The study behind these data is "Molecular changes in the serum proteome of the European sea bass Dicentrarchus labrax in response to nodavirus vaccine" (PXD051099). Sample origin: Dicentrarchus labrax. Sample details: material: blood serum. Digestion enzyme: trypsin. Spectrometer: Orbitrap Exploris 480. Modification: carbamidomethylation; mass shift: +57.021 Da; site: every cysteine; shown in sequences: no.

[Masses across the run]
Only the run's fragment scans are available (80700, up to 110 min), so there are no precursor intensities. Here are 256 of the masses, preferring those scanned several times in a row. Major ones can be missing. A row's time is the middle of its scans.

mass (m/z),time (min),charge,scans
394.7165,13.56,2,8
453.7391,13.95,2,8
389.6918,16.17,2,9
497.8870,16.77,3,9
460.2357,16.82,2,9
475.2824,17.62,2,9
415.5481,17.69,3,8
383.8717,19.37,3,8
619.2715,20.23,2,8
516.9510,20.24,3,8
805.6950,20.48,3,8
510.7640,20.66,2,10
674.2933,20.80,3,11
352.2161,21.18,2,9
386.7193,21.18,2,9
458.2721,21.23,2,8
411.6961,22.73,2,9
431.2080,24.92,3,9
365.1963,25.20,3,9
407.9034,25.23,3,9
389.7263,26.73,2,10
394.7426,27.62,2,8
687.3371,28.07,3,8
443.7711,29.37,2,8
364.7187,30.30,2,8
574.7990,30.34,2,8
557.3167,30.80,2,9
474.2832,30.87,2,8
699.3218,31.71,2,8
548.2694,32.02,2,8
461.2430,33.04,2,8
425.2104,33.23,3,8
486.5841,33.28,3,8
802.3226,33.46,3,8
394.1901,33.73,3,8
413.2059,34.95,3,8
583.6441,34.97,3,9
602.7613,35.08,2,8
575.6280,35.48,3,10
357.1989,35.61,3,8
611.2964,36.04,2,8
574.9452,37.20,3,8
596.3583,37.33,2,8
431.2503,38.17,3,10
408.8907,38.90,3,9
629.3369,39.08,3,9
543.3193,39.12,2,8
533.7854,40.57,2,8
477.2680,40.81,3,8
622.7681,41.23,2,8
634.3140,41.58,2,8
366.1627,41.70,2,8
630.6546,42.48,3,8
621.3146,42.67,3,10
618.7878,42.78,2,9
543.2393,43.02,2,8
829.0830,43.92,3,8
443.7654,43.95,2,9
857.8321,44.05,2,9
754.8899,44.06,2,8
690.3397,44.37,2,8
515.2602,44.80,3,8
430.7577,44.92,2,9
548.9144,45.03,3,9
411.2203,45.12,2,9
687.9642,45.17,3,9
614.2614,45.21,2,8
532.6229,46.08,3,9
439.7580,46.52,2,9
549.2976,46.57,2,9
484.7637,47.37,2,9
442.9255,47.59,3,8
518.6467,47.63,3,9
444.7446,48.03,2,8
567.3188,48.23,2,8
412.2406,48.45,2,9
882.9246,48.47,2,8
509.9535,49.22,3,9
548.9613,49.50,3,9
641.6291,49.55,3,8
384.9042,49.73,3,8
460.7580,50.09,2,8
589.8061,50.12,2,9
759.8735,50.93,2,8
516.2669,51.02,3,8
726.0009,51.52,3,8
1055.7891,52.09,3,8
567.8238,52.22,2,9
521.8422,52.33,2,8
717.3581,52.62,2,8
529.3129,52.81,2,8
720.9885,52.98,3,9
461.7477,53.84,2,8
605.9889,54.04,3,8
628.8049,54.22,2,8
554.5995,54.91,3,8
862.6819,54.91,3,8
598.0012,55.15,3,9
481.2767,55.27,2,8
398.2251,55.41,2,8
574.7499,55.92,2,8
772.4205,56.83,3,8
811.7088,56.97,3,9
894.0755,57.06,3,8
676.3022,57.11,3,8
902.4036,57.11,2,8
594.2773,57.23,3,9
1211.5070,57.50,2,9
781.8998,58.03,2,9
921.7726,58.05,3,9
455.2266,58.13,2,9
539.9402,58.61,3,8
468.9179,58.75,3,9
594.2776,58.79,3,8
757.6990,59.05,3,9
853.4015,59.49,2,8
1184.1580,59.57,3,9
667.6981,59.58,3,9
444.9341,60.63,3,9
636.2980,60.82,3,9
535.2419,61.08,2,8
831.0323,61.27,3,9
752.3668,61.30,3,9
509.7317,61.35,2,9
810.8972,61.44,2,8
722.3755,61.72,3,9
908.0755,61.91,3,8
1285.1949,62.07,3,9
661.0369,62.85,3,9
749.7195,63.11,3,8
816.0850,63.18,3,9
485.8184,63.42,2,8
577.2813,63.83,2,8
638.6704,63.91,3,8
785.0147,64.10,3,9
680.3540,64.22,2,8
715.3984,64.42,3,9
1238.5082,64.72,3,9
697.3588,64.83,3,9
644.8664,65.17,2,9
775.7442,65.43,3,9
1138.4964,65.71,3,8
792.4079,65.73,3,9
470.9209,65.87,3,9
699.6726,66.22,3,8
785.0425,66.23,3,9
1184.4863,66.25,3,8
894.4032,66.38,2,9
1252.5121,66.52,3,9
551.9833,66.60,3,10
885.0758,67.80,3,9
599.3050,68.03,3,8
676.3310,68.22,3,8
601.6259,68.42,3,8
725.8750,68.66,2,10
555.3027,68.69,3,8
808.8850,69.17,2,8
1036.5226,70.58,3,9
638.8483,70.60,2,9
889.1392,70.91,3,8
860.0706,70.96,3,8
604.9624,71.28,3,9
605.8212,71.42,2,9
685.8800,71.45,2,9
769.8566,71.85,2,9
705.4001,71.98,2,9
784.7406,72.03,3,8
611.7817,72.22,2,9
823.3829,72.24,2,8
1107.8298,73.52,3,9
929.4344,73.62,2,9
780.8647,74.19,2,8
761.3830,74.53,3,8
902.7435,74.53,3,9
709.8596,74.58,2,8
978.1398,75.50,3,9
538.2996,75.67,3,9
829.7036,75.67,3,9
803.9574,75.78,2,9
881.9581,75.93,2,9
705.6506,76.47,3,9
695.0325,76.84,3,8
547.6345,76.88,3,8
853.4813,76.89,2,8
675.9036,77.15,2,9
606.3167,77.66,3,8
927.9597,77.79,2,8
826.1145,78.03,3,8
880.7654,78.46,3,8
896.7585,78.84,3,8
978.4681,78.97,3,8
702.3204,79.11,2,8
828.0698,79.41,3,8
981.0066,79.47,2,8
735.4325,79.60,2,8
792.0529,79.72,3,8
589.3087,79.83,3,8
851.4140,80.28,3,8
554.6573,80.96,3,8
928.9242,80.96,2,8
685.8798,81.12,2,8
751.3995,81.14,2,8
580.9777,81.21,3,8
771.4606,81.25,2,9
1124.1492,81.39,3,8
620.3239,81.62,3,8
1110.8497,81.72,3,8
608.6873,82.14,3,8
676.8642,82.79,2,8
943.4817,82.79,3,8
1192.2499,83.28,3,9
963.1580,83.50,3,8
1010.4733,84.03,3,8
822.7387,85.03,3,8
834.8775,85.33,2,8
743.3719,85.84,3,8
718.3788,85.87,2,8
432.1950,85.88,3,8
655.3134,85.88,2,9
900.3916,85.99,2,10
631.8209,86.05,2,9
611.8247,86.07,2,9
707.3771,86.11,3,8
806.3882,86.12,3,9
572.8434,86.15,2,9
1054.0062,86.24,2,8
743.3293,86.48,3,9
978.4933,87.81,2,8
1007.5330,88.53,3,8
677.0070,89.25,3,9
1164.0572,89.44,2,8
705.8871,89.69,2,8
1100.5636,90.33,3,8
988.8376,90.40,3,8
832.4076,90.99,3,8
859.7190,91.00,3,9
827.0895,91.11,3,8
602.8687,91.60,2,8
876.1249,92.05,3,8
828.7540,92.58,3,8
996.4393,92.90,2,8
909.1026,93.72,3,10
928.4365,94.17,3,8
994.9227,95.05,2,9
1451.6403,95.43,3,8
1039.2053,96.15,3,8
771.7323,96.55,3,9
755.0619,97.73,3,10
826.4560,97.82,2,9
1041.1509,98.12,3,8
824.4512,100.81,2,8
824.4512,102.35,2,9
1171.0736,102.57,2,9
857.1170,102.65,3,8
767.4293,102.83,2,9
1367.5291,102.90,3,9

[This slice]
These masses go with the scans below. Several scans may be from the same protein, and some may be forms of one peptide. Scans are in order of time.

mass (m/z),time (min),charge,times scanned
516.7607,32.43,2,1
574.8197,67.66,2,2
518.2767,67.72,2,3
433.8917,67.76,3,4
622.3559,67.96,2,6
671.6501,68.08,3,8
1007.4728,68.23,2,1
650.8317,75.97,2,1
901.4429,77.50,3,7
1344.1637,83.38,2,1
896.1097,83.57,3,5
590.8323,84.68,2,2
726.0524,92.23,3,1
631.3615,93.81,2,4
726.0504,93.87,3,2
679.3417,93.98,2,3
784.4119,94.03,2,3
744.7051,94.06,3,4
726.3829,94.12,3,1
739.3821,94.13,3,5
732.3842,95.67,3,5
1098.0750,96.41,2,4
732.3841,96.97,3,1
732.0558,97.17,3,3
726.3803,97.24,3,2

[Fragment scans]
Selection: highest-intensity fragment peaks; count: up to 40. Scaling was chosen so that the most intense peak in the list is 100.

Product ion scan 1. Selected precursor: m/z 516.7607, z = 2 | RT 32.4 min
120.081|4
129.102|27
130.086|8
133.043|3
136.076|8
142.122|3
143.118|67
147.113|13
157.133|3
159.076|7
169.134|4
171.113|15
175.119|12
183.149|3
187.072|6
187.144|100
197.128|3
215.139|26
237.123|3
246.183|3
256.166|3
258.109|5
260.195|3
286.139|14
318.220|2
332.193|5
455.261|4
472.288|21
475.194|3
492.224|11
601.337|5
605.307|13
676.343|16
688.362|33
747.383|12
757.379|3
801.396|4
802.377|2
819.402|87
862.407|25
Annotated peaks:
| m/z | ion |
|---|---|
| 143.118 | a2 |
| 129.102 | y1-H2O |
| 862.407 | y8 |
| 676.343 | y6 |
| 171.113 | b2 |
| 286.139 | b3 |
| 605.307 | y5 |
| 147.113 | y1 |
| 747.383 | y7 |
| 492.224 | y4 |
| 130.086 | y1-NH3 |
| 258.109 | internal-DAA |
| 332.193 | y3 |
| 133.043 | imm C(cam) |
| 475.194 | y4-NH3 |
| 256.166 | internal-AAL |
Top hit: GIDAALCNAK (prob. 0.99)

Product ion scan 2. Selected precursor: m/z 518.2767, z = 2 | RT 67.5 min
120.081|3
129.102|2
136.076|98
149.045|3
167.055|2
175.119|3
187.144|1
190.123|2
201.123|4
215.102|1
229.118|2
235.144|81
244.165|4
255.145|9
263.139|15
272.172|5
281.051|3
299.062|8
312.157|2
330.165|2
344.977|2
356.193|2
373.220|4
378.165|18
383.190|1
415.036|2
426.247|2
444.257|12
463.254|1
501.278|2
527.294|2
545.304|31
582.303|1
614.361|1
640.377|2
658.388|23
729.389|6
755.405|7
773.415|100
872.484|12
Annotated peaks:
| m/z | ion |
|---|---|
| 773.415 | y7 |
| 136.076 | imm Y |
| 235.144 | a2 |
| 545.304 | y5 |
| 658.388 | y6 |
| 378.165 | b3 |
| 263.139 | b2 |
| 444.257 | y4 |
| 872.484 | y8 |
| 255.145 | y2-NH3 |
| 755.405 | y7-H2O |
| 272.172 | y2 |
| 373.220 | y3 |
| 201.123 | internal-DL-CO |
| 175.119 | y1 |
| 312.157 | internal-DLT-H2O |
| 356.193 | y3-NH3 |
| 640.377 | y6-H2O |
| 426.247 | y4-H2O |
| 527.294 | y5-H2O |
| 229.118 | internal-DL |
| 330.165 | internal-DLT |
| 215.102 | internal-VD |
Top hit: YVDLTATPR (prob. 0.99)

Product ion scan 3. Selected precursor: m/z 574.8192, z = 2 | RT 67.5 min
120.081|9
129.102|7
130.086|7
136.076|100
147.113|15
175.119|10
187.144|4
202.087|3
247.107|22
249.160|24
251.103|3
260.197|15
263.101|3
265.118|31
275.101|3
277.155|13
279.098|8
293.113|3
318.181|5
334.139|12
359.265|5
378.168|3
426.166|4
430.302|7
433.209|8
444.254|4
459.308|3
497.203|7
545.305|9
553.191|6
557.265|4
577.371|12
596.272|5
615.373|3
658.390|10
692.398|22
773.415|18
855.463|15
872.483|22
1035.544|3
Against scan 2, this peptide measures about 113.09 Da heavier. The peaks in common include that scan's y1, y4, y5, y6, y7 and y8.
Annotated peaks:
| m/z | ion |
|---|---|
| 136.076 | imm Y |
| 249.160 | a2 |
| 872.483 | y8 |
| 773.415 | y7 |
| 855.463 | y8-NH3 |
| 277.155 | b2 |
| 175.119 | y1 |
| 658.390 | y6 |
| 545.305 | y5 |
| 444.254 | y4 |
| 1035.544 | y9 |
| 378.168 | internal-YVD |
Top hit: LYVDLTATPR (prob. 0.99)

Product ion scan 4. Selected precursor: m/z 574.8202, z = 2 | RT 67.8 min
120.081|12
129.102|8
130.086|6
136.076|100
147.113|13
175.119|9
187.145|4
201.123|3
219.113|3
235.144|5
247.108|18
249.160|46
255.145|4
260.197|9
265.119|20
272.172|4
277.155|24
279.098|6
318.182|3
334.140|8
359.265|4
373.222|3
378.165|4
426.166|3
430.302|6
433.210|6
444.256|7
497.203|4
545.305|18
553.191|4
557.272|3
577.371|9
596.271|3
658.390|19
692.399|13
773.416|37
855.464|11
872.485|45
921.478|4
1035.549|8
The same precursor as scan 3 and at about the same time. The peaks in common include scan 3's b2, y1, y4, y5, y6, y7, y8 and y9.
Annotated peaks:
| m/z | ion |
|---|---|
| 136.076 | imm Y |
| 249.160 | a2 |
| 872.485 | y8 |
| 773.416 | y7 |
| 277.155 | b2 |
| 658.390 | y6 |
| 545.305 | y5 |
| 855.464 | y8-NH3 |
| 175.119 | y1 |
| 1035.549 | y9 |
| 444.256 | y4 |
| 255.145 | y2-NH3 |
| 272.172 | y2 |
| 378.165 | internal-YVD |
| 373.222 | y3 |
Top hit: LYVDLTATPR (prob. 0.99)

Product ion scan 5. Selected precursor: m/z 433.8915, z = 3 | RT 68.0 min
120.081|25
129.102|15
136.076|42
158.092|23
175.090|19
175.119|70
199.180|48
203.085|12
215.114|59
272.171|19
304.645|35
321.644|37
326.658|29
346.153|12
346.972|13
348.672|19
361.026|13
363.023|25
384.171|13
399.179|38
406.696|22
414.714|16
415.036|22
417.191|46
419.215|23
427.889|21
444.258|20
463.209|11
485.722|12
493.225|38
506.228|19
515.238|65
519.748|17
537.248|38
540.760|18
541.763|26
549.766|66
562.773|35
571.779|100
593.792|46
Compared with scan 4, this peptide measures about 151.03 Da heavier. Recurring here: scan 4's y1, y2 and y4.
Annotated peaks:
| m/z | ion |
|---|---|
| 175.119 | y1 |
| 199.180 | a2 |
| 593.792 | y10(2+) |
| 136.076 | imm Y |
| 537.248 | y9(2+) |
| 158.092 | y1-NH3 |
| 427.889 | precursor-H2O(3+) |
| 444.258 | y4 |
| 272.171 | y2 |
Top hit: ILYVDLTATPR + a calcium ion in place of two protons (+37.947 Da) (site open) (prob. 0.90)

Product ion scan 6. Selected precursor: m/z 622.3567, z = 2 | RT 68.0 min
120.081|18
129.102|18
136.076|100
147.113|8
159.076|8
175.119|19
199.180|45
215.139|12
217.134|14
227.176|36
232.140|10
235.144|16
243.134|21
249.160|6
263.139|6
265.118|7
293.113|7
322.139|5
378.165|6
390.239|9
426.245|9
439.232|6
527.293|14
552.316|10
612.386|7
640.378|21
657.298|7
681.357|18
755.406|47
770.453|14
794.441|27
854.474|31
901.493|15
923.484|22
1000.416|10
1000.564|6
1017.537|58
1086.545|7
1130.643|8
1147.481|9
Annotated peaks:
| m/z | ion |
|---|---|
| 136.076 | imm Y |
| 1017.537 | y9 |
| 755.406 | y7 |
| 199.180 | a2 |
| 227.176 | b2 |
| 854.474 | y8 |
| 640.378 | y6 |
| 175.119 | y1 |
| 235.144 | internal-YV-CO |
| 527.293 | y5 |
| 215.139 | internal-LT |
| 390.239 | b3 |
| 426.245 | y4 |
| 378.165 | internal-YVD |
| 263.139 | internal-YV |
Top hit: ILYVDLTAT[Dehydrated]PR (prob. 0.80) or ILYVDLT[Dehydrated]ATPR (prob. 0.05)
The peaks do not settle the modification site.

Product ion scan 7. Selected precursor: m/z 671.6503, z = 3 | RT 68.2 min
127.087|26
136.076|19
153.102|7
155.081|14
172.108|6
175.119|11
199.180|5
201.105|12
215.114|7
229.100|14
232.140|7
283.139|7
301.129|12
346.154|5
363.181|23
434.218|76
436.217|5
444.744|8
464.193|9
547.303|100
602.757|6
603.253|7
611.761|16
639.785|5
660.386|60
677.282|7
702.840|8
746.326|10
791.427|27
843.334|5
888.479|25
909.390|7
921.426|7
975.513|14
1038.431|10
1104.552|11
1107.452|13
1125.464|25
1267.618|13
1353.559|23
Annotated peaks:
| m/z | ion |
|---|---|
| 547.303 | y5 |
| 434.218 | y4 |
| 660.386 | y6 |
| 791.427 | y7 |
| 127.087 | a2 |
| 888.479 | y8 |
| 1125.464 | b9 |
| 1353.559 | b11 |
| 363.181 | y3 |
| 136.076 | imm Y |
| 611.761 | b10(2+) |
| 229.100 | internal-PM |
| 975.513 | y9 |
| 155.081 | b2 |
| 1107.452 | b9-H2O |
| 1267.618 | y11 |
| 301.129 | internal-YH |
| 201.105 | internal-PM-CO |
| 1104.552 | y10 |
| 175.119 | y1 |
| 746.326 | b6 |
| 1038.431 | b8 |
| 464.193 | internal-YYH |
| 444.744 | y8(2+) |
| 702.840 | y12(2+) |
| 215.114 | y2-NH3 |
| 232.140 | y2 |
| 909.390 | b7 |
| 283.139 | b3 |
| 603.253 | b10-NH3(2+) |
| 677.282 | b11(2+) |
| 921.426 | y15-NH3(2+) |
| 602.757 | b10-H2O(2+) |
| 346.154 | y3-NH3 |
Top hit: GPQYYHYESPMILAMGR (prob. 0.99)

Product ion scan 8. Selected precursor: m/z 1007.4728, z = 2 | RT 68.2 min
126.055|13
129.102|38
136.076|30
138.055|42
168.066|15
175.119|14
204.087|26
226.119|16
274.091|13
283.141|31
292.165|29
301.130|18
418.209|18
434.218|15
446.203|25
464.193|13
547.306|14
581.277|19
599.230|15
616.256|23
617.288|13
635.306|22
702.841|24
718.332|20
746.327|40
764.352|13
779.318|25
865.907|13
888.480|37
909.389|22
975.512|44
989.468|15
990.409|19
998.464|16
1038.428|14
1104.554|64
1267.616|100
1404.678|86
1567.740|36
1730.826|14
Annotated peaks:
| m/z | ion |
|---|---|
| 1267.616 | y11 |
| 1404.678 | y12 |
| 1104.554 | y10 |
| 975.512 | y9 |
| 746.327 | b6 |
| 888.480 | y8 |
| 1567.740 | y13 |
| 283.141 | b3 |
| 136.076 | imm Y |
| 446.203 | b4 |
| 702.841 | y12(2+) |
| 909.389 | b7 |
| 718.332 | a6 |
| 418.209 | a4 |
| 301.130 | internal-YH |
| 998.464 | precursor-NH3(2+) |
| 226.119 | internal-PQ |
| 434.218 | y4 |
| 175.119 | y1 |
| 547.306 | y5 |
| 1038.428 | b8 |
| 865.907 | y14(2+) |
| 464.193 | internal-YYH |
Top hit: GPQYYHYESPMILAMGR via the M+1 peak (prob. 0.99)

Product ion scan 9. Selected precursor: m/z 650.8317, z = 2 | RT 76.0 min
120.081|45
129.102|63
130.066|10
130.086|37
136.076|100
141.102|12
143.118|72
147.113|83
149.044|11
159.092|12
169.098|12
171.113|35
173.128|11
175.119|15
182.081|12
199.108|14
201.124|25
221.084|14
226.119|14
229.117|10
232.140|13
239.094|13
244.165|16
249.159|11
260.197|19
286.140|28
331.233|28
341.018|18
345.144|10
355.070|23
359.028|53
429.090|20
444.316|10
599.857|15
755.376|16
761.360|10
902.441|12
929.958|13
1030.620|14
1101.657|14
Annotated peaks:
| m/z | ion |
|---|---|
| 136.076 | imm Y |
| 143.118 | a2 |
| 120.081 | imm F |
| 171.113 | b2 |
| 286.140 | b3 |
| 755.376 | y6 |
| 902.441 | y7 |
| 182.081 | y1 |
| 345.144 | y2 |
Top hit: GIDLFKGPQYY (prob. 0.85)

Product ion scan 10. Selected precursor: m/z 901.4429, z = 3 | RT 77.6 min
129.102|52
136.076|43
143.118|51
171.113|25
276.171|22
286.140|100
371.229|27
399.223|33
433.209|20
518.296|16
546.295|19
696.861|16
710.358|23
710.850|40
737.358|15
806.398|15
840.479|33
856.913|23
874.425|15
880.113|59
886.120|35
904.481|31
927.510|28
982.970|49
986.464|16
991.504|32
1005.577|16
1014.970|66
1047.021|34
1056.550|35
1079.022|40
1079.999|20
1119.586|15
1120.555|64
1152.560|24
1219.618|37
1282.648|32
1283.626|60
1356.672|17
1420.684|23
Annotated peaks:
| m/z | ion |
|---|---|
| 286.140 | b3 |
| 1014.970 | y17(2+) |
| 1120.555 | y10 |
| 1283.626 | y11 |
| 880.113 | precursor-CH4SO(3+) |
| 143.118 | a2 |
| 982.970 | y17-CH4SO(2+) |
| 136.076 | imm Y |
| 710.850 | y12(2+) |
| 1079.022 | y18(2+) |
| 1219.618 | y11-CH4SO |
| 1056.550 | y10-CH4SO |
| 1047.021 | y18-CH4SO(2+) |
| 840.479 | y8-CH4SO |
| 399.223 | b4 |
| 991.504 | y9 |
| 1282.648 | b11 |
| 904.481 | y8 |
| 927.510 | y9-CH4SO |
| 371.229 | a4 |
| 171.113 | b2 |
| 1152.560 | y19(2+) |
| 710.358 | b12(2+) |
| 1420.684 | y12 |
| 276.171 | internal-FK |
| 546.295 | b5 |
| 1356.672 | y12-CH4SO |
| 986.464 | y16(2+) |
| 1119.586 | b10 |
| 806.398 | y20(3+) |
Top hit: GIDLFKGPQYYHYESPMILAM[Oxidation]GR (prob. 0.50) or GIDLFKGPQYYHYESPM[Oxidation]ILAMGR (prob. 0.50)
The peaks do not settle the modification site.

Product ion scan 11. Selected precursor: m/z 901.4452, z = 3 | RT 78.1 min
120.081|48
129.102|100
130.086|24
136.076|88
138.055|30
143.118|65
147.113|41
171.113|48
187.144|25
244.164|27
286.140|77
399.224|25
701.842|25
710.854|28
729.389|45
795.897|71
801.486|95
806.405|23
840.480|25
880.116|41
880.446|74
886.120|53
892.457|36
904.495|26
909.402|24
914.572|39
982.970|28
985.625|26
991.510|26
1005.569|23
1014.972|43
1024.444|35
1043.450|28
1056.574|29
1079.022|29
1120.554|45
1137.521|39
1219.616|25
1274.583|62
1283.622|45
Annotated peaks:
| m/z | ion |
|---|---|
| 136.076 | imm Y |
| 286.140 | b3 |
| 880.446 | precursor-CH4SO(3+) 13C |
| 143.118 | a2 |
| 120.081 | imm F |
| 171.113 | b2 |
| 1283.622 | y11 |
| 1120.554 | y10 |
| 1014.972 | y17(2+) |
| 880.116 | precursor-CH4SO(3+) |
| 1079.022 | y18(2+) |
| 982.970 | y17-CH4SO(2+) |
| 991.510 | y9 |
| 399.224 | b4 |
| 701.842 | b12-NH3(2+) |
| 1219.616 | y11-CH4SO |
| 840.480 | y8-CH4SO |
| 806.405 | y20(3+) |
Top hit: GIDLFKGPQYYHYESPM[Oxidation]ILAMGR (prob. 0.55) or GIDLFKGPQYYHYESPMILAM[Oxidation]GR (prob. 0.35)
The peaks do not settle the modification site.

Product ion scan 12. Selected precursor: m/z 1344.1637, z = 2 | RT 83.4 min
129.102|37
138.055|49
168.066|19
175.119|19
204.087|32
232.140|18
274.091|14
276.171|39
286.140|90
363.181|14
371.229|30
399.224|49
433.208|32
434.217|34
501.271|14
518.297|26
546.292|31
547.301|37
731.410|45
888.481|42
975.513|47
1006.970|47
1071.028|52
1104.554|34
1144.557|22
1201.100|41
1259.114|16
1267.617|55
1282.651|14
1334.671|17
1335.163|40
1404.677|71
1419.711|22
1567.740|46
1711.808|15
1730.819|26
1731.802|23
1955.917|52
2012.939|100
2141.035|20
Annotated peaks:
| m/z | ion |
|---|---|
| 2012.939 | y17 |
| 286.140 | b3 |
| 1404.677 | y12 |
| 1267.617 | y11 |
| 1071.028 | y18(2+) |
| 1955.917 | y16 |
| 399.224 | b4 |
| 975.513 | y9 |
| 1006.970 | y17(2+) |
| 1567.740 | y13 |
| 731.410 | b7 |
| 888.481 | y8 |
| 1201.100 | y20(2+) |
| 276.171 | internal-FK |
| 547.301 | y5 |
| 1104.554 | y10 |
| 434.217 | y4 |
| 546.292 | b5 |
| 371.229 | a4 |
| 518.297 | a5 |
| 1730.819 | y14 |
| 1144.557 | y19(2+) |
| 1419.711 | b12 |
| 2141.035 | y18 |
| 175.119 | y1 |
| 232.140 | y2 |
| 1711.808 | b14 |
| 363.181 | y3 |
| 1282.651 | b11 |
Top hit: GIDLFKGPQYYHYESPMILAMGR via the M+1 peak (prob. 0.99)

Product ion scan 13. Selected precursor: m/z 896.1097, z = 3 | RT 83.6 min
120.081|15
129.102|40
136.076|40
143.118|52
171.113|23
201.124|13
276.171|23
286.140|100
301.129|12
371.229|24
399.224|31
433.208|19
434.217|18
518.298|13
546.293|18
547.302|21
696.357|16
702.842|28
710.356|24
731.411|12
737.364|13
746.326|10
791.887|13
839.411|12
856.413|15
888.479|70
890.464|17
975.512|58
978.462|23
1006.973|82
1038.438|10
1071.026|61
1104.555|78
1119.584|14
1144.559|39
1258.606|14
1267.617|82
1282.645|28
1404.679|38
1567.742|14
Relative to scan 7, this peptide measures about 673.38 Da heavier. Shared peaks include that scan's y4, y5, y8, y9, y10, y11 and y12(2+).
Annotated peaks:
| m/z | ion |
|---|---|
| 286.140 | b3 |
| 1006.973 | y17(2+) |
| 1267.617 | y11 |
| 1104.555 | y10 |
| 888.479 | y8 |
| 1071.026 | y18(2+) |
| 975.512 | y9 |
| 143.118 | a2 |
| 136.076 | imm Y |
| 1144.559 | y19(2+) |
| 1404.679 | y12 |
| 399.224 | b4 |
| 702.842 | y12(2+) |
| 1282.645 | b11 |
| 710.356 | b12(2+) |
| 371.229 | a4 |
| 171.113 | b2 |
| 978.462 | y16(2+) |
| 276.171 | internal-FK |
| 547.302 | y5 |
| 546.293 | b5 |
| 434.217 | y4 |
| 856.413 | b14(2+) |
| 120.081 | imm F |
| 1258.606 | y21(2+) |
| 1567.742 | y13 |
| 1119.584 | b10 |
| 791.887 | b13(2+) |
| 518.298 | a5 |
| 301.129 | internal-YH |
| 731.411 | b7 |
| 839.411 | y21(3+) |
Top hit: GIDLFKGPQYYHYESPMILAMGR (prob. 0.99)

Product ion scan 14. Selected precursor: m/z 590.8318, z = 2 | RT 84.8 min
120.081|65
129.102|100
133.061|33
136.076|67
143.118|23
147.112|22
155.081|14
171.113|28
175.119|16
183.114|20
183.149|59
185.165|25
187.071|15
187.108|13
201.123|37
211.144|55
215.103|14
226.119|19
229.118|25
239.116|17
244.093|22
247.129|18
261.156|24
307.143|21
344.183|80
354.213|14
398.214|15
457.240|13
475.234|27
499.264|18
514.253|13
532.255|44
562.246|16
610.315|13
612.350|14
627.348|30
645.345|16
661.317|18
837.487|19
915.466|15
Annotated peaks:
| m/z | ion |
|---|---|
| 344.183 | y3 |
| 627.348 | b6 |
| 171.113 | b2 |
| 229.118 | y2-H2O |
| 143.118 | a2 |
| 837.487 | b8 |
| 247.129 | y2 |
| 610.315 | b6-NH3 |
| 457.240 | internal-TQNL |
Top hit: AVTQNLPLPLD (prob. 0.99)

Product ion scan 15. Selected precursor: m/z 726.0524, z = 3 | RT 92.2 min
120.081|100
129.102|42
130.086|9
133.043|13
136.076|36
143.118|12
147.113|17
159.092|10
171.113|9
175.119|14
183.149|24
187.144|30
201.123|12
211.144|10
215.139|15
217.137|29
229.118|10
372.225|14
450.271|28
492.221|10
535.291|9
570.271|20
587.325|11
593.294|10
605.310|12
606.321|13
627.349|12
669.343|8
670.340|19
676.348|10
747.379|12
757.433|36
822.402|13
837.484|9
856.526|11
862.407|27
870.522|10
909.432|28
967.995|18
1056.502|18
Annotated peaks:
| m/z | ion |
|---|---|
| 129.102 | y1-H2O |
| 862.407 | y8 |
| 670.340 | y13(2+) |
| 147.113 | y1 |
| 133.043 | imm C(cam) |
| 605.310 | y5 |
| 143.118 | a2 |
| 627.349 | b6 |
| 201.123 | y2-NH3 |
| 747.379 | y7 |
| 593.294 | internal-PLD[Dehydrated]GID |
| 676.348 | y6 |
| 492.221 | y4 |
| 130.086 | y1-NH3 |
| 837.484 | b8 |
| 171.113 | b2 |
Top hit: AVTQNLPLPLD[Dehydrated]GIDAALCNAK (prob. 0.35)

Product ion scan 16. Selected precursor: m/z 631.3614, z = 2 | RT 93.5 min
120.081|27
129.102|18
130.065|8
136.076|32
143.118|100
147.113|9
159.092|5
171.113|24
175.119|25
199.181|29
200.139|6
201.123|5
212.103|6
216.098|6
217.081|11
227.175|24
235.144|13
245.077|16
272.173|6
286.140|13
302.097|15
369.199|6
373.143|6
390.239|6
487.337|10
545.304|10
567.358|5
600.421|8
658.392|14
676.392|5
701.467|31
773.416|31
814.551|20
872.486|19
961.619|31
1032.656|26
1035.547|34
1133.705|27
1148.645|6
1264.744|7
Compared with scan 4, this peptide measures about 113.08 Da heavier. Recurring here: that scan's y1, y2, y5, y6, y7, y8 and y9. Shifted by that mass: scan 4's b2 to 390.239 (b3 here).
Annotated peaks:
| m/z | ion |
|---|---|
| 1035.547 | y9 |
| 136.076 | imm Y |
| 773.416 | y7 |
| 199.181 | a2 |
| 175.119 | y1 |
| 227.175 | b2 |
| 872.486 | y8 |
| 658.392 | y6 |
| 545.304 | y5 |
| 390.239 | b3 |
| 272.173 | y2 |
Top hit: ILYVDLTATPR (prob. 0.99)
Another precursor seems to contribute: GIDEGASMTAFITLALKR (3+), giving b2 171.113, b3 286.140, y4 487.337, y5 600.421, y6 701.467, y7 814.551, y8 961.619, y9 1032.656, y10 1133.705, y11 1264.744

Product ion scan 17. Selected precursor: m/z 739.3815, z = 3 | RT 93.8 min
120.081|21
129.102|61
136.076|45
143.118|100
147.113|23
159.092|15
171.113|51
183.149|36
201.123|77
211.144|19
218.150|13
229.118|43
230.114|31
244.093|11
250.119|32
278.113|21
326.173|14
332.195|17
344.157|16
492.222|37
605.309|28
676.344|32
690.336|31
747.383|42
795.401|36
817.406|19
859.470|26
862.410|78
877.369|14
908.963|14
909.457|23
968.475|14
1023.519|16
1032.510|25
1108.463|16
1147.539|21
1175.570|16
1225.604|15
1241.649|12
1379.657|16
Compared with scan 1, this peptide measures about 1183.62 Da heavier. The peaks in common include scan 1's y1, y3, y4, y5, y6, y7 and y8.
Annotated peaks:
| m/z | ion |
|---|---|
| 143.118 | a2 |
| 862.410 | y8 |
| 201.123 | y2-NH3 |
| 129.102 | y1-H2O |
| 171.113 | b2 |
| 229.118 | internal-ID |
| 747.383 | y7 |
| 492.222 | y4 |
| 795.401 | y15(2+) |
| 183.149 | internal-LP-CO |
| 676.344 | y6 |
| 230.114 | internal-TQ |
| 690.336 | y13(2+) |
| 605.309 | y5 |
| 1032.510 | y10 |
| 909.457 | y17(2+) 13C |
| 147.113 | y1 |
| 211.144 | internal-LP |
| 332.195 | y3 |
| 1023.519 | y19(2+) |
| 344.157 | internal-TQN |
| 1379.657 | y13 |
| 908.963 | y17(2+) |
| 218.150 | y2 |
| 1241.649 | b12 |
Top hit: AVTQNLPLPLDGIDAALCNAK + a sodium ion in place of a proton (+21.982 Da) (site open) (prob. 0.90)

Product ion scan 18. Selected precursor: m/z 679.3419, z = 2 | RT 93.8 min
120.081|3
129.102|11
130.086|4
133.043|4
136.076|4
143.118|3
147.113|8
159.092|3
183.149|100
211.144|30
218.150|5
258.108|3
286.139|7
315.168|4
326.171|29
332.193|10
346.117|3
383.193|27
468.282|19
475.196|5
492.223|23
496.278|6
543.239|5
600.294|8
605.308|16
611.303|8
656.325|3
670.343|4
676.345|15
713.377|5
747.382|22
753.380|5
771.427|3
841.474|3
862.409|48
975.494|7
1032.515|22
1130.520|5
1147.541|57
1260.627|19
Against scan 1, the neutral mass is about 325.16 Da heavier. Shared peaks include scan 1's y1, y3, y4, y5, y6, y7 and y8. Shifted by that mass: scan 1's b2 to 496.278 (b5 here), b3 to 611.303 (b6 here).
Annotated peaks:
| m/z | ion |
|---|---|
| 183.149 | a2 |
| 1147.541 | y11 |
| 862.409 | y8 |
| 211.144 | b2 |
| 326.171 | b3 |
| 383.193 | b4 |
| 492.223 | y4 |
| 1032.515 | y10 |
| 747.382 | y7 |
| 1260.627 | y12 |
| 468.282 | a5 |
| 605.308 | y5 |
| 676.345 | y6 |
| 129.102 | y1-H2O |
| 332.193 | y3 |
| 147.113 | y1 |
| 611.303 | b6 |
| 975.494 | y9 |
| 286.139 | internal-LDG |
| 496.278 | b5 |
| 218.150 | y2 |
| 475.196 | y4-NH3 |
| 753.380 | b8 |
| 1130.520 | y11-NH3 |
| 130.086 | y1-NH3 |
| 670.343 | precursor-H2O(2+) |
| 133.043 | imm C(cam) |
| 315.168 | y3-NH3 |
| 258.108 | internal-DAA |
| 346.117 | internal-CNA |
Top hit: PLDGIDAALCNAK (prob. 0.99)

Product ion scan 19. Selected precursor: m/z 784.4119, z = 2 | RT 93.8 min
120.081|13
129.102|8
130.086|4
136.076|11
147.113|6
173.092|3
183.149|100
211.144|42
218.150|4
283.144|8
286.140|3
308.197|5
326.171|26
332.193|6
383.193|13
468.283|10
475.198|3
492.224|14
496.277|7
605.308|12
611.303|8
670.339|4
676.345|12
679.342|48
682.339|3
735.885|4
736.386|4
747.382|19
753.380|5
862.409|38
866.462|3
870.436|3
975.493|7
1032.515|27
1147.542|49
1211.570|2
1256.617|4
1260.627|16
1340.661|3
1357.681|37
Against scan 18, the neutral mass is about 210.14 Da heavier. Shared peaks include that scan's y5, y6, y7, y8, y9, y10, y11 and y12.
Annotated peaks:
| m/z | ion |
|---|---|
| 183.149 | a2 |
| 1147.542 | y11 |
| 679.342 | y13(2+) |
| 211.144 | b2 |
| 862.409 | y8 |
| 1357.681 | y13 |
| 1032.515 | y10 |
| 326.171 | internal-PLD |
| 747.382 | y7 |
| 1260.627 | y12 |
| 492.224 | y4 |
| 383.193 | internal-PLDG |
| 676.345 | y6 |
| 605.308 | y5 |
| 611.303 | internal-PLDGID |
| 129.102 | y1-H2O |
| 496.277 | internal-PLDGI |
| 975.493 | y9 |
| 332.193 | y3 |
| 147.113 | y1 |
| 308.197 | b3 |
| 670.339 | y13-H2O(2+) |
| 218.150 | y2 |
| 736.386 | y14(2+) 13C |
| 735.885 | y14(2+) |
| 130.086 | y1-NH3 |
| 475.198 | y4-NH3 |
| 286.140 | internal-LDG |
| 1340.661 | y13-NH3 |
Top hit: PLPLDGIDAALCNAK (prob. 0.99)

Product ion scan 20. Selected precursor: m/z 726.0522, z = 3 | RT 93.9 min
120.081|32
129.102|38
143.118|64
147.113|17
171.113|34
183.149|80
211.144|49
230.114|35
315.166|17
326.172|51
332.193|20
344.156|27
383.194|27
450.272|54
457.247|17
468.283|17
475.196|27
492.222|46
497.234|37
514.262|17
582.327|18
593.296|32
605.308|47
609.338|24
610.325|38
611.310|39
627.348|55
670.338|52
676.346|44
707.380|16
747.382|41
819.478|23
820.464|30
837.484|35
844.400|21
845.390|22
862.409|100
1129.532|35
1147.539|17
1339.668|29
Against scan 17, this peptide measures about 39.99 Da lighter. Shared peaks include scan 17's b2, y1, y3, y4, y5, y6, y7 and y8. Moved by the same mass, divided by the ion's charge: that scan's y13 to 1339.668, y13(2+) to 670.338.
Annotated peaks:
| m/z | ion |
|---|---|
| 862.409 | y8 |
| 183.149 | internal-LP-CO |
| 143.118 | a2 |
| 627.348 | b6 |
| 670.338 | y13(2+) |
| 211.144 | internal-LP |
| 605.308 | y5 |
| 492.222 | y4 |
| 676.346 | y6 |
| 747.382 | y7 |
| 129.102 | y1-H2O |
| 610.325 | b6-NH3 |
| 497.234 | b5-NH3 |
| 230.114 | internal-TQ |
| 837.484 | b8 |
| 1129.532 | y11 |
| 171.113 | b2 |
| 593.296 | internal-PLD[Dehydrated]GID |
| 820.464 | b8-NH3 |
| 1339.668 | y13 |
| 475.196 | y4-NH3 |
| 344.156 | internal-TQN |
| 383.194 | b4-NH3 |
| 609.338 | b6-H2O |
| 819.478 | b8-H2O |
| 845.390 | y8-NH3 |
| 844.400 | y8-H2O |
| 332.193 | y3 |
| 315.166 | y3-NH3 |
| 147.113 | y1 |
| 514.262 | b5 |
Top hit: AVTQNLPLPLD[Dehydrated]GIDAALCNAK (prob. 0.70)

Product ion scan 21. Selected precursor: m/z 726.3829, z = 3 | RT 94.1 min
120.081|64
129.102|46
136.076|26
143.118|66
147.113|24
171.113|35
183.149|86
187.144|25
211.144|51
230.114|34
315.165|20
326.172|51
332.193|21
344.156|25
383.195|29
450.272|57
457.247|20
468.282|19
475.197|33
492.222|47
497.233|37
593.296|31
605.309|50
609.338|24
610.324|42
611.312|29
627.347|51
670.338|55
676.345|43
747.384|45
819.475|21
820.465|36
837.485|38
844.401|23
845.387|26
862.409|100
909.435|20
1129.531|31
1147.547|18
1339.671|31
Annotated peaks: -
Top hit: no confident match

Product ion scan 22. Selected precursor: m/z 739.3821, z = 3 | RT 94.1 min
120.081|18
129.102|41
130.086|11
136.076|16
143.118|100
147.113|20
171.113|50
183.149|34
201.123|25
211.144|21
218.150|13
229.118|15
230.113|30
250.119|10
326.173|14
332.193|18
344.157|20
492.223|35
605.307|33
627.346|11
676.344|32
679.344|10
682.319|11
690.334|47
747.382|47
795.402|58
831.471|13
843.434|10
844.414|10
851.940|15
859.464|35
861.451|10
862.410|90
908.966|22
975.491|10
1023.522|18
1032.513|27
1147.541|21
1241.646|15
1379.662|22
Same precursor as scan 17 and at about the same time. Shared peaks include that scan's y7, y8, y10, y13, y13(2+), y15(2+), y17(2+) and y19(2+).
Annotated peaks:
| m/z | ion |
|---|---|
| 143.118 | a2 |
| 862.410 | y8 |
| 795.402 | y15(2+) |
| 171.113 | b2 |
| 747.382 | y7 |
| 690.334 | y13(2+) |
| 129.102 | y1-H2O |
| 492.223 | y4 |
| 183.149 | internal-LP-CO |
| 605.307 | y5 |
| 676.344 | y6 |
| 230.113 | internal-TQ |
| 1032.513 | y10 |
| 201.123 | y2-NH3 |
| 908.966 | y17(2+) |
| 1379.662 | y13 |
| 211.144 | internal-LP |
| 147.113 | y1 |
| 344.157 | internal-TQN |
| 332.193 | y3 |
| 1023.522 | y19(2+) |
| 1241.646 | b12 |
| 229.118 | internal-ID |
| 851.940 | y16(2+) |
| 218.150 | y2 |
| 130.086 | y1-NH3 |
| 627.346 | b6 |
| 843.434 | y16-NH3(2+) |
| 975.491 | y9 |
Top hit: AVTQNLPLPLDGIDAALCNAK plus a sodium ion in place of a proton (+21.982 Da), site not determined (prob. 0.90)

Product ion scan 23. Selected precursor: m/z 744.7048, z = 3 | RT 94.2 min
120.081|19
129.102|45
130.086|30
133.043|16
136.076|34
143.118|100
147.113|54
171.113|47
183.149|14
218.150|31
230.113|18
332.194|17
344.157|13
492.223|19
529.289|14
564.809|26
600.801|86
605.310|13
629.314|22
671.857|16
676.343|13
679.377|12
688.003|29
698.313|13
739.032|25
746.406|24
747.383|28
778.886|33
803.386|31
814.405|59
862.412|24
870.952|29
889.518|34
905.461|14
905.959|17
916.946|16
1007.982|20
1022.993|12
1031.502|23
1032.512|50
Against scan 22, this peptide measures about 15.97 Da heavier. Recurring here: that scan's y2, y3, y4, y5, y6, y7, y8 and y10. Moved by the same mass, divided by the ion's charge: scan 22's y13(2+) to 698.313, y15(2+) to 803.386, y17(2+) to 916.946, y19(2+) to 1031.502.
Annotated peaks:
| m/z | ion |
|---|---|
| 143.118 | a2 |
| 147.113 | y1 |
| 1032.512 | y10 |
| 171.113 | b2 |
| 129.102 | y1-H2O |
| 803.386 | y15(2+) |
| 218.150 | y2 |
| 130.086 | y1-NH3 |
| 688.003 | y19(3+) |
| 747.383 | y7 |
| 739.032 | precursor-NH3(3+) |
| 862.412 | y8 |
| 1031.502 | y19(2+) |
| 492.223 | y4 |
| 230.113 | internal-TQ |
| 332.194 | y3 |
| 133.043 | imm C(cam) |
| 916.946 | y17(2+) |
| 605.310 | y5 |
| 698.313 | y13(2+) |
| 344.157 | internal-TQN |
| 676.343 | y6 |
| 1022.993 | y19-NH3(2+) |
Top hit: AVTQNLPLPLDGIDAALCNAK with a calcium ion in place of two protons (+37.947 Da); the site is not settled (prob. 0.90)

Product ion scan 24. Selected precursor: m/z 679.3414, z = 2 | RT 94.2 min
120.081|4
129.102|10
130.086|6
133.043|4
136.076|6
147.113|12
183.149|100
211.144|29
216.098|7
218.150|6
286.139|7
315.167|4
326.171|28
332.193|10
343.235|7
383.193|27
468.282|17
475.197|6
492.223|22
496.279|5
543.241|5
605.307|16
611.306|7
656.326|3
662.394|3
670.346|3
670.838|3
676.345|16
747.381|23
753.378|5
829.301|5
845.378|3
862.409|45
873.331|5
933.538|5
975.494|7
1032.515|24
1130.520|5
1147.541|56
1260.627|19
The same precursor as scan 18 and at about the same time. The peaks in common include that scan's y5, y6, y7, y8, y9, y10, y11 and y12.
Annotated peaks:
| m/z | ion |
|---|---|
| 183.149 | a2 |
| 1147.541 | y11 |
| 862.409 | y8 |
| 211.144 | b2 |
| 326.171 | b3 |
| 383.193 | b4 |
| 1032.515 | y10 |
| 747.381 | y7 |
| 492.223 | y4 |
| 1260.627 | y12 |
| 468.282 | a5 |
| 605.307 | y5 |
| 676.345 | y6 |
| 147.113 | y1 |
| 129.102 | y1-H2O |
| 332.193 | y3 |
| 611.306 | b6 |
| 286.139 | internal-LDG |
| 975.494 | y9 |
| 475.197 | y4-NH3 |
| 218.150 | y2 |
| 130.086 | y1-NH3 |
| 753.378 | b8 |
| 496.279 | b5 |
| 1130.520 | y11-NH3 |
| 315.167 | y3-NH3 |
| 133.043 | imm C(cam) |
| 845.378 | y8-NH3 |
Top hit: PLDGIDAALCNAK (prob. 0.99)

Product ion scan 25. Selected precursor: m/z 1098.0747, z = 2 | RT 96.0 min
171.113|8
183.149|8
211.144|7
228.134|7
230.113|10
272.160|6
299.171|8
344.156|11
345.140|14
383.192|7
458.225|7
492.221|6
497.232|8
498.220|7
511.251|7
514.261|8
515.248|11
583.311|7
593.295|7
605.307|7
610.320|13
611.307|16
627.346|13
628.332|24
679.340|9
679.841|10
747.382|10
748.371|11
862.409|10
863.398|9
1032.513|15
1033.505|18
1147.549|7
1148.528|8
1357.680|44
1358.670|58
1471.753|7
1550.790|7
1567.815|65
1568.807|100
Compared with scan 17, the neutral mass is about 20.99 Da lighter. Recurring here: scan 17's b2, y4, y5, y7, y8 and y10.
Annotated peaks:
| m/z | ion |
|---|---|
| 1568.807 | y15 13C |
| 1567.815 | y15 |
| 1357.680 | y13 |
| 628.332 | b6 |
| 611.307 | b6-NH3 |
| 1032.513 | y10 |
| 345.140 | internal-TQ[Deamidated]N |
| 610.320 | b6-H2O |
| 515.248 | b5 |
| 747.382 | y7 |
| 862.409 | y8 |
| 679.841 | y13(2+) 13C |
| 679.340 | y13(2+) |
| 497.232 | b5-H2O |
| 171.113 | b2 |
| 183.149 | internal-LP-CO |
| 211.144 | internal-LP |
| 1147.549 | y11 |
| 458.225 | internal-TQ[Deamidated]NL |
| 498.220 | b5-NH3 |
| 1550.790 | y15-NH3 |
| 605.307 | y5 |
| 383.192 | b4-H2O |
| 228.134 | internal-NL |
| 272.160 | b3 |
| 492.221 | y4 |
Top hit: AVTQ[Deamidated]NLPLPLDGIDAALCNAK (prob. 0.80) or AVTQN[Deamidated]LPLPLDGIDAALCNAK (prob. 0.15)
The peaks do not settle the modification site.

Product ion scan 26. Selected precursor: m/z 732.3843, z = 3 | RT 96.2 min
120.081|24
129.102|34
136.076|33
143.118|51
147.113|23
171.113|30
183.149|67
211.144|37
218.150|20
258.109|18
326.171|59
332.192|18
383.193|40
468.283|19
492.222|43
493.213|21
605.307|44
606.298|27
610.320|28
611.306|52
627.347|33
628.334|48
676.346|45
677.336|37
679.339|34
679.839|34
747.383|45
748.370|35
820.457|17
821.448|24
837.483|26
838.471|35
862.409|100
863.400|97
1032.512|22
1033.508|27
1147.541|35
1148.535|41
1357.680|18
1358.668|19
Relative to scan 17, the neutral mass is about 20.99 Da lighter. Recurring here: scan 17's y2, y3, y4, y5, y6, y7, y8 and y10.
Annotated peaks:
| m/z | ion |
|---|---|
| 862.409 | y8 |
| 183.149 | internal-LP-CO |
| 326.171 | internal-PLD |
| 611.306 | b6-NH3 |
| 143.118 | a2 |
| 628.334 | b6 |
| 676.346 | y6 |
| 747.383 | y7 |
| 605.307 | y5 |
| 492.222 | y4 |
| 1148.535 | y11 13C |
| 383.193 | b4-H2O |
| 211.144 | internal-LP |
| 1147.541 | y11 |
| 838.471 | b8 |
| 679.839 | y13(2+) 13C |
| 129.102 | y1-H2O |
| 679.339 | y13(2+) |
| 171.113 | b2 |
| 610.320 | b6-H2O |
| 1033.508 | y10 13C |
| 821.448 | b8-NH3 |
| 147.113 | y1 |
| 1032.512 | y10 |
| 218.150 | y2 |
| 258.109 | internal-DAA |
| 332.192 | y3 |
| 1357.680 | y13 |
| 820.457 | b8-H2O |
Top hit: AVTQ[Deamidated]NLPLPLDGIDAALCNAK (prob. 0.80) or AVTQN[Deamidated]LPLPLDGIDAALCNAK (prob. 0.15)
The peaks do not settle the modification site.

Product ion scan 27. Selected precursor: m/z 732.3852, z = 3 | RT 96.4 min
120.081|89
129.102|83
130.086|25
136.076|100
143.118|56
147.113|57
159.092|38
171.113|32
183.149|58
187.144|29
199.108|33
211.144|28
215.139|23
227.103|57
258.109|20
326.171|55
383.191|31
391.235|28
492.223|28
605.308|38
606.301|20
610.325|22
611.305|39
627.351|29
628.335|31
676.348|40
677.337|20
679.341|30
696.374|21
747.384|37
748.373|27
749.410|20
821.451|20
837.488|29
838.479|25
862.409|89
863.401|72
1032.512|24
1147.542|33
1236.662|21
Relative to scan 17, this peptide measures about 20.99 Da lighter. Shared peaks include that scan's b2, y1, y4, y5, y6, y7, y8 and y10.
Annotated peaks:
| m/z | ion |
|---|---|
| 862.409 | y8 |
| 129.102 | y1-H2O |
| 183.149 | internal-LP-CO |
| 147.113 | y1 |
| 143.118 | a2 |
| 326.171 | internal-PLD |
| 676.348 | y6 |
| 611.305 | b6-NH3 |
| 605.308 | y5 |
| 747.384 | y7 |
| 1147.542 | y11 |
| 171.113 | b2 |
| 383.191 | b4-H2O |
| 628.335 | b6 |
| 679.341 | y13(2+) |
| 211.144 | internal-LP |
| 492.223 | y4 |
| 130.086 | y1-NH3 |
| 838.479 | b8 |
| 1032.512 | y10 |
| 610.325 | b6-H2O |
| 821.451 | b8-NH3 |
| 258.109 | internal-DAA |
Top hit: AVTQ[Deamidated]NLPLPLDGIDAALCNAK (prob. 0.80) or AVTQN[Deamidated]LPLPLDGIDAALCNAK (prob. 0.15)
The peaks do not settle the modification site.

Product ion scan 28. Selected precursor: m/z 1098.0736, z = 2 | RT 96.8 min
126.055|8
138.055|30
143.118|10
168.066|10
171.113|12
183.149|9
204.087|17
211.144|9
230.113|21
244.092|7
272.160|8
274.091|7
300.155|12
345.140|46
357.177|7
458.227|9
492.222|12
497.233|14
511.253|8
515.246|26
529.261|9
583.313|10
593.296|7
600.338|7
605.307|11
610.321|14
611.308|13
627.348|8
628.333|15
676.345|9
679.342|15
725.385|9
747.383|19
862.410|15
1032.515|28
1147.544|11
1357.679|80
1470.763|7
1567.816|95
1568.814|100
Against scan 17, this peptide measures about 20.99 Da lighter. Recurring here: that scan's b2, y4, y5, y6, y7, y8 and y10.
Annotated peaks:
| m/z | ion |
|---|---|
| 1568.814 | y15 13C |
| 1567.816 | y15 |
| 1357.679 | y13 |
| 345.140 | internal-TQN[Deamidated] |
| 1032.515 | y10 |
| 515.246 | b5 |
| 230.113 | internal-TQ |
| 747.383 | y7 |
| 862.410 | y8 |
| 628.333 | b6 |
| 679.342 | y13(2+) |
| 497.233 | b5-H2O |
| 610.321 | b6-H2O |
| 611.308 | b6-NH3 |
| 300.155 | internal-IDA |
| 171.113 | b2 |
| 492.222 | y4 |
| 1147.544 | y11 |
| 605.307 | y5 |
| 143.118 | a2 |
| 183.149 | internal-LP-CO |
| 676.345 | y6 |
| 211.144 | internal-LP |
| 458.227 | internal-TQN[Deamidated]L |
| 725.385 | b7 |
| 272.160 | b3 |
| 600.338 | a6 |
| 1470.763 | y14 |
| 357.177 | internal-QN[Deamidated]L |
| 244.092 | internal-QN[Deamidated] |
Top hit: AVTQN[Deamidated]LPLPLDGIDAALCNAK (prob. 0.60) or AVTQ[Deamidated]NLPLPLDGIDAALCNAK (prob. 0.40)
The peaks do not settle the modification site.

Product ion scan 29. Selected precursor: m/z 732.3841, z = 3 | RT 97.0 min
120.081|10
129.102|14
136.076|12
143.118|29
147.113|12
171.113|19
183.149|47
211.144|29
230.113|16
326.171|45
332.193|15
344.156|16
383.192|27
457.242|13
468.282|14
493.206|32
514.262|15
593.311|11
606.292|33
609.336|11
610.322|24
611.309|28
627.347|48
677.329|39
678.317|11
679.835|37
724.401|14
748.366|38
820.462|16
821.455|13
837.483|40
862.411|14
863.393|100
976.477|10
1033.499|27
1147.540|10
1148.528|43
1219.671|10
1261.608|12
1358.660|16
Against scan 17, this peptide measures about 20.99 Da lighter. Recurring here: scan 17's b2 and y1. Moved by the same mass, divided by the ion's charge: scan 17's y13 to 1358.660, y13(2+) to 679.835.
Annotated peaks:
| m/z | ion |
|---|---|
| 863.393 | y8 |
| 627.347 | b6 |
| 183.149 | internal-LP-CO |
| 326.171 | internal-PLD |
| 1148.528 | y11 |
| 837.483 | b8 |
| 677.329 | y6 |
| 748.366 | y7 |
| 679.835 | y13(2+) |
| 606.292 | y5 |
| 493.206 | y4 |
| 211.144 | internal-LP |
| 143.118 | a2 |
| 1033.499 | y10 |
| 383.192 | b4-NH3 |
| 610.322 | b6-NH3 |
| 171.113 | b2 |
| 820.462 | b8-NH3 |
| 230.113 | internal-TQ |
| 1358.660 | y13 |
| 344.156 | internal-TQN |
| 514.262 | b5 |
| 129.102 | y1-H2O |
| 724.401 | b7 |
| 457.242 | internal-TQNL |
| 147.113 | y1 |
| 1261.608 | y12 |
| 609.336 | b6-H2O |
| 976.477 | y9 |
| 1219.671 | b12 |
Top hit: AVTQNLPLPLDGIDAALCN[Deamidated]AK (prob. 0.95)

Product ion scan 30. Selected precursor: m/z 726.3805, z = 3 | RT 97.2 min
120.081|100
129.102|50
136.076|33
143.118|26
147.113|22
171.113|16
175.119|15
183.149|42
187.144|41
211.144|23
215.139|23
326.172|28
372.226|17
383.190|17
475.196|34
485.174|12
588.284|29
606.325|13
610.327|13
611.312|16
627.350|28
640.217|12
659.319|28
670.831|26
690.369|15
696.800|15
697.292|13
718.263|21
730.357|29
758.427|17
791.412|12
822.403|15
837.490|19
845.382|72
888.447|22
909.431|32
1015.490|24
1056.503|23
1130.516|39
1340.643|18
Against scan 29, this peptide measures about 18.01 Da lighter. Recurring here: that scan's b2, b6, b8 and y1. Shifted by that mass: scan 29's y4 to 475.196, y5 to 588.284, y6 to 659.319, y7 to 730.357, y8 to 845.382.
Annotated peaks:
| m/z | ion |
|---|---|
| 845.382 | y8 |
| 129.102 | y1-H2O |
| 183.149 | internal-LP-CO |
| 1130.516 | y11 |
| 475.196 | y4 |
| 730.357 | y7 |
| 588.284 | y5 |
| 659.319 | y6 |
| 627.350 | b6 |
| 326.172 | internal-PLD |
| 670.831 | y13(2+) |
| 143.118 | a2 |
| 1015.490 | y10 |
| 211.144 | internal-LP |
| 147.113 | y1 |
| 837.490 | b8 |
| 1340.643 | y13 |
| 383.190 | b4-NH3 |
| 171.113 | b2 |
| 610.327 | b6-NH3 |
Top hit: AVTQNLPLPLDGIDAALCN[Ammonia-loss]AK (prob. 0.75)

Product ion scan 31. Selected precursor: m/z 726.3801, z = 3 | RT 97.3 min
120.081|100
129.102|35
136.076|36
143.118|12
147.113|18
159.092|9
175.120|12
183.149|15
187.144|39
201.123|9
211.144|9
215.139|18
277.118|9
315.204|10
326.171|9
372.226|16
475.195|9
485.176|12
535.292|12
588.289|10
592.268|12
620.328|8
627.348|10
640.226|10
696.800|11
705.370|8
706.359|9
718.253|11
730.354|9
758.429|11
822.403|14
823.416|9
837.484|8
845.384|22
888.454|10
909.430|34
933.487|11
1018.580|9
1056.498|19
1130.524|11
Annotated peaks:
| m/z | ion |
|---|---|
| 129.102 | y1-H2O |
| 845.384 | y8 |
| 147.113 | y1 |
| 143.118 | a2 |
| 1130.524 | y11 |
| 588.289 | y5 |
| 627.348 | b6 |
| 730.354 | y7 |
| 475.195 | y4 |
| 201.123 | y2-NH3 |
| 837.484 | b8 |
Top hit: AVTQNLPLPLDGIDAALCN[Ammonia-loss]AK (prob. 0.35)

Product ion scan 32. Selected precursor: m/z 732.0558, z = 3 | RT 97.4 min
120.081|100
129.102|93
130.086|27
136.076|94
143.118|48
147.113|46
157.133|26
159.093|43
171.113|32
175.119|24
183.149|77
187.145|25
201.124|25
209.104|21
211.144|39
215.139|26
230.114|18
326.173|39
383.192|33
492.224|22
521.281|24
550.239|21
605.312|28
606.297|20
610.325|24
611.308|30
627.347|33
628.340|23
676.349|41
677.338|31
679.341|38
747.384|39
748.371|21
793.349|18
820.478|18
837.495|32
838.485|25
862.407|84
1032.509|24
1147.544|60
Relative to scan 29, this peptide measures about 0.98 Da lighter. Recurring here: scan 29's b2, b6, b8 and y1. Moved by the same mass: that scan's y4 to 492.224, y5 to 605.312, y6 to 676.349, y7 to 747.384, y8 to 862.407.
Annotated peaks:
| m/z | ion |
|---|---|
| 129.102 | y1-H2O |
| 862.407 | y8 |
| 183.149 | internal-LP-CO |
| 1147.544 | y11 |
| 143.118 | a2 |
| 147.113 | y1 |
| 676.349 | y6 |
| 747.384 | y7 |
| 326.173 | internal-PLD |
| 211.144 | internal-LP |
| 679.341 | y13(2+) |
| 383.192 | b4-NH3 |
| 627.347 | b6 |
| 837.495 | b8 |
| 171.113 | b2 |
| 611.308 | internal-PLDGID |
| 605.312 | y5 |
| 130.086 | y1-NH3 |
| 201.124 | y2-NH3 |
| 1032.509 | y10 |
| 610.325 | b6-NH3 |
| 492.224 | y4 |
| 230.114 | internal-TQ |
Top hit: AVTQNLPLPLDGIDAALCNAK (prob. 0.99)

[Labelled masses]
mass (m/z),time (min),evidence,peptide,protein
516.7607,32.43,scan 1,GIDAALCNAK,hpxb
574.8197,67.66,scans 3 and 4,LYVDLTATPR,hpxb
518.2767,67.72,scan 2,YVDLTATPR,hpxb
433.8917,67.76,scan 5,"ILYVDLTATPR, carrying a calcium ion in place of two protons (+37.947 Da) at an undetermined site",hpxb
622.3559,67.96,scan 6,ILYVDLTAT[Dehydrated]PR (site uncertain),hpxb
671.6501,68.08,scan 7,GPQYYHYESPMILAMGR,hpxb
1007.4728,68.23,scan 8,GPQYYHYESPMILAMGR via the M+1 peak,hpxb
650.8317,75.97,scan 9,GIDLFKGPQYY,hpxb
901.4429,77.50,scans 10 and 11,GIDLFKGPQYYHYESPM[Oxidation]ILAMGR (site uncertain),hpxb
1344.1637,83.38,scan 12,GIDLFKGPQYYHYESPMILAMGR via the M+1 peak,hpxb
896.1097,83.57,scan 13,GIDLFKGPQYYHYESPMILAMGR,hpxb
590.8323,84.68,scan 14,AVTQNLPLPLD,hpxb
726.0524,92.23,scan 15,AVTQNLPLPLD[Dehydrated]GIDAALCNAK (only a guess),"hpxb, if the peptide is right"
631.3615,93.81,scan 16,ILYVDLTATPR,hpxb
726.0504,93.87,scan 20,AVTQNLPLPLD[Dehydrated]GIDAALCNAK (uncertain),"hpxb, if the peptide is right"
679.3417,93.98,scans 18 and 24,PLDGIDAALCNAK,hpxb
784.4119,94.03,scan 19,PLPLDGIDAALCNAK,hpxb
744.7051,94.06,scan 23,AVTQNLPLPLDGIDAALCNAK with a calcium ion in place of two protons (+37.947 Da); the site is not settled,hpxb
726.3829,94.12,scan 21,not assigned,-
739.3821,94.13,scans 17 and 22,AVTQNLPLPLDGIDAALCNAK with a sodium ion in place of a proton (+21.982 Da); the site is not settled,hpxb
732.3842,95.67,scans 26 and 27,AVTQ[Deamidated]NLPLPLDGIDAALCNAK (site uncertain),hpxb
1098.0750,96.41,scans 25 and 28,AVTQ[Deamidated]NLPLPLDGIDAALCNAK (site uncertain),hpxb
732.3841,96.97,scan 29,AVTQNLPLPLDGIDAALCN[Deamidated]AK,hpxb
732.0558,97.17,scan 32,AVTQNLPLPLDGIDAALCNAK,hpxb
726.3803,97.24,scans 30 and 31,AVTQNLPLPLDGIDAALCN[Ammonia-loss]AK (uncertain),"hpxb, if the peptide is right"

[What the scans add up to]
- Scans 1, 2, 3, 4, 5, 6, 7, 8, 9, 10, 11, 12, 13, 14, 16, 17, 18, 19, 22, 23, 24, 25, 26, 27, 28, 29 and 32: 11 peptides of Hemopexin (hpxb, A0A8C4HWD1). These scans cover residues 378-432 of its 449 residues. Scans 15, 20, 30 and 31 may belong here too.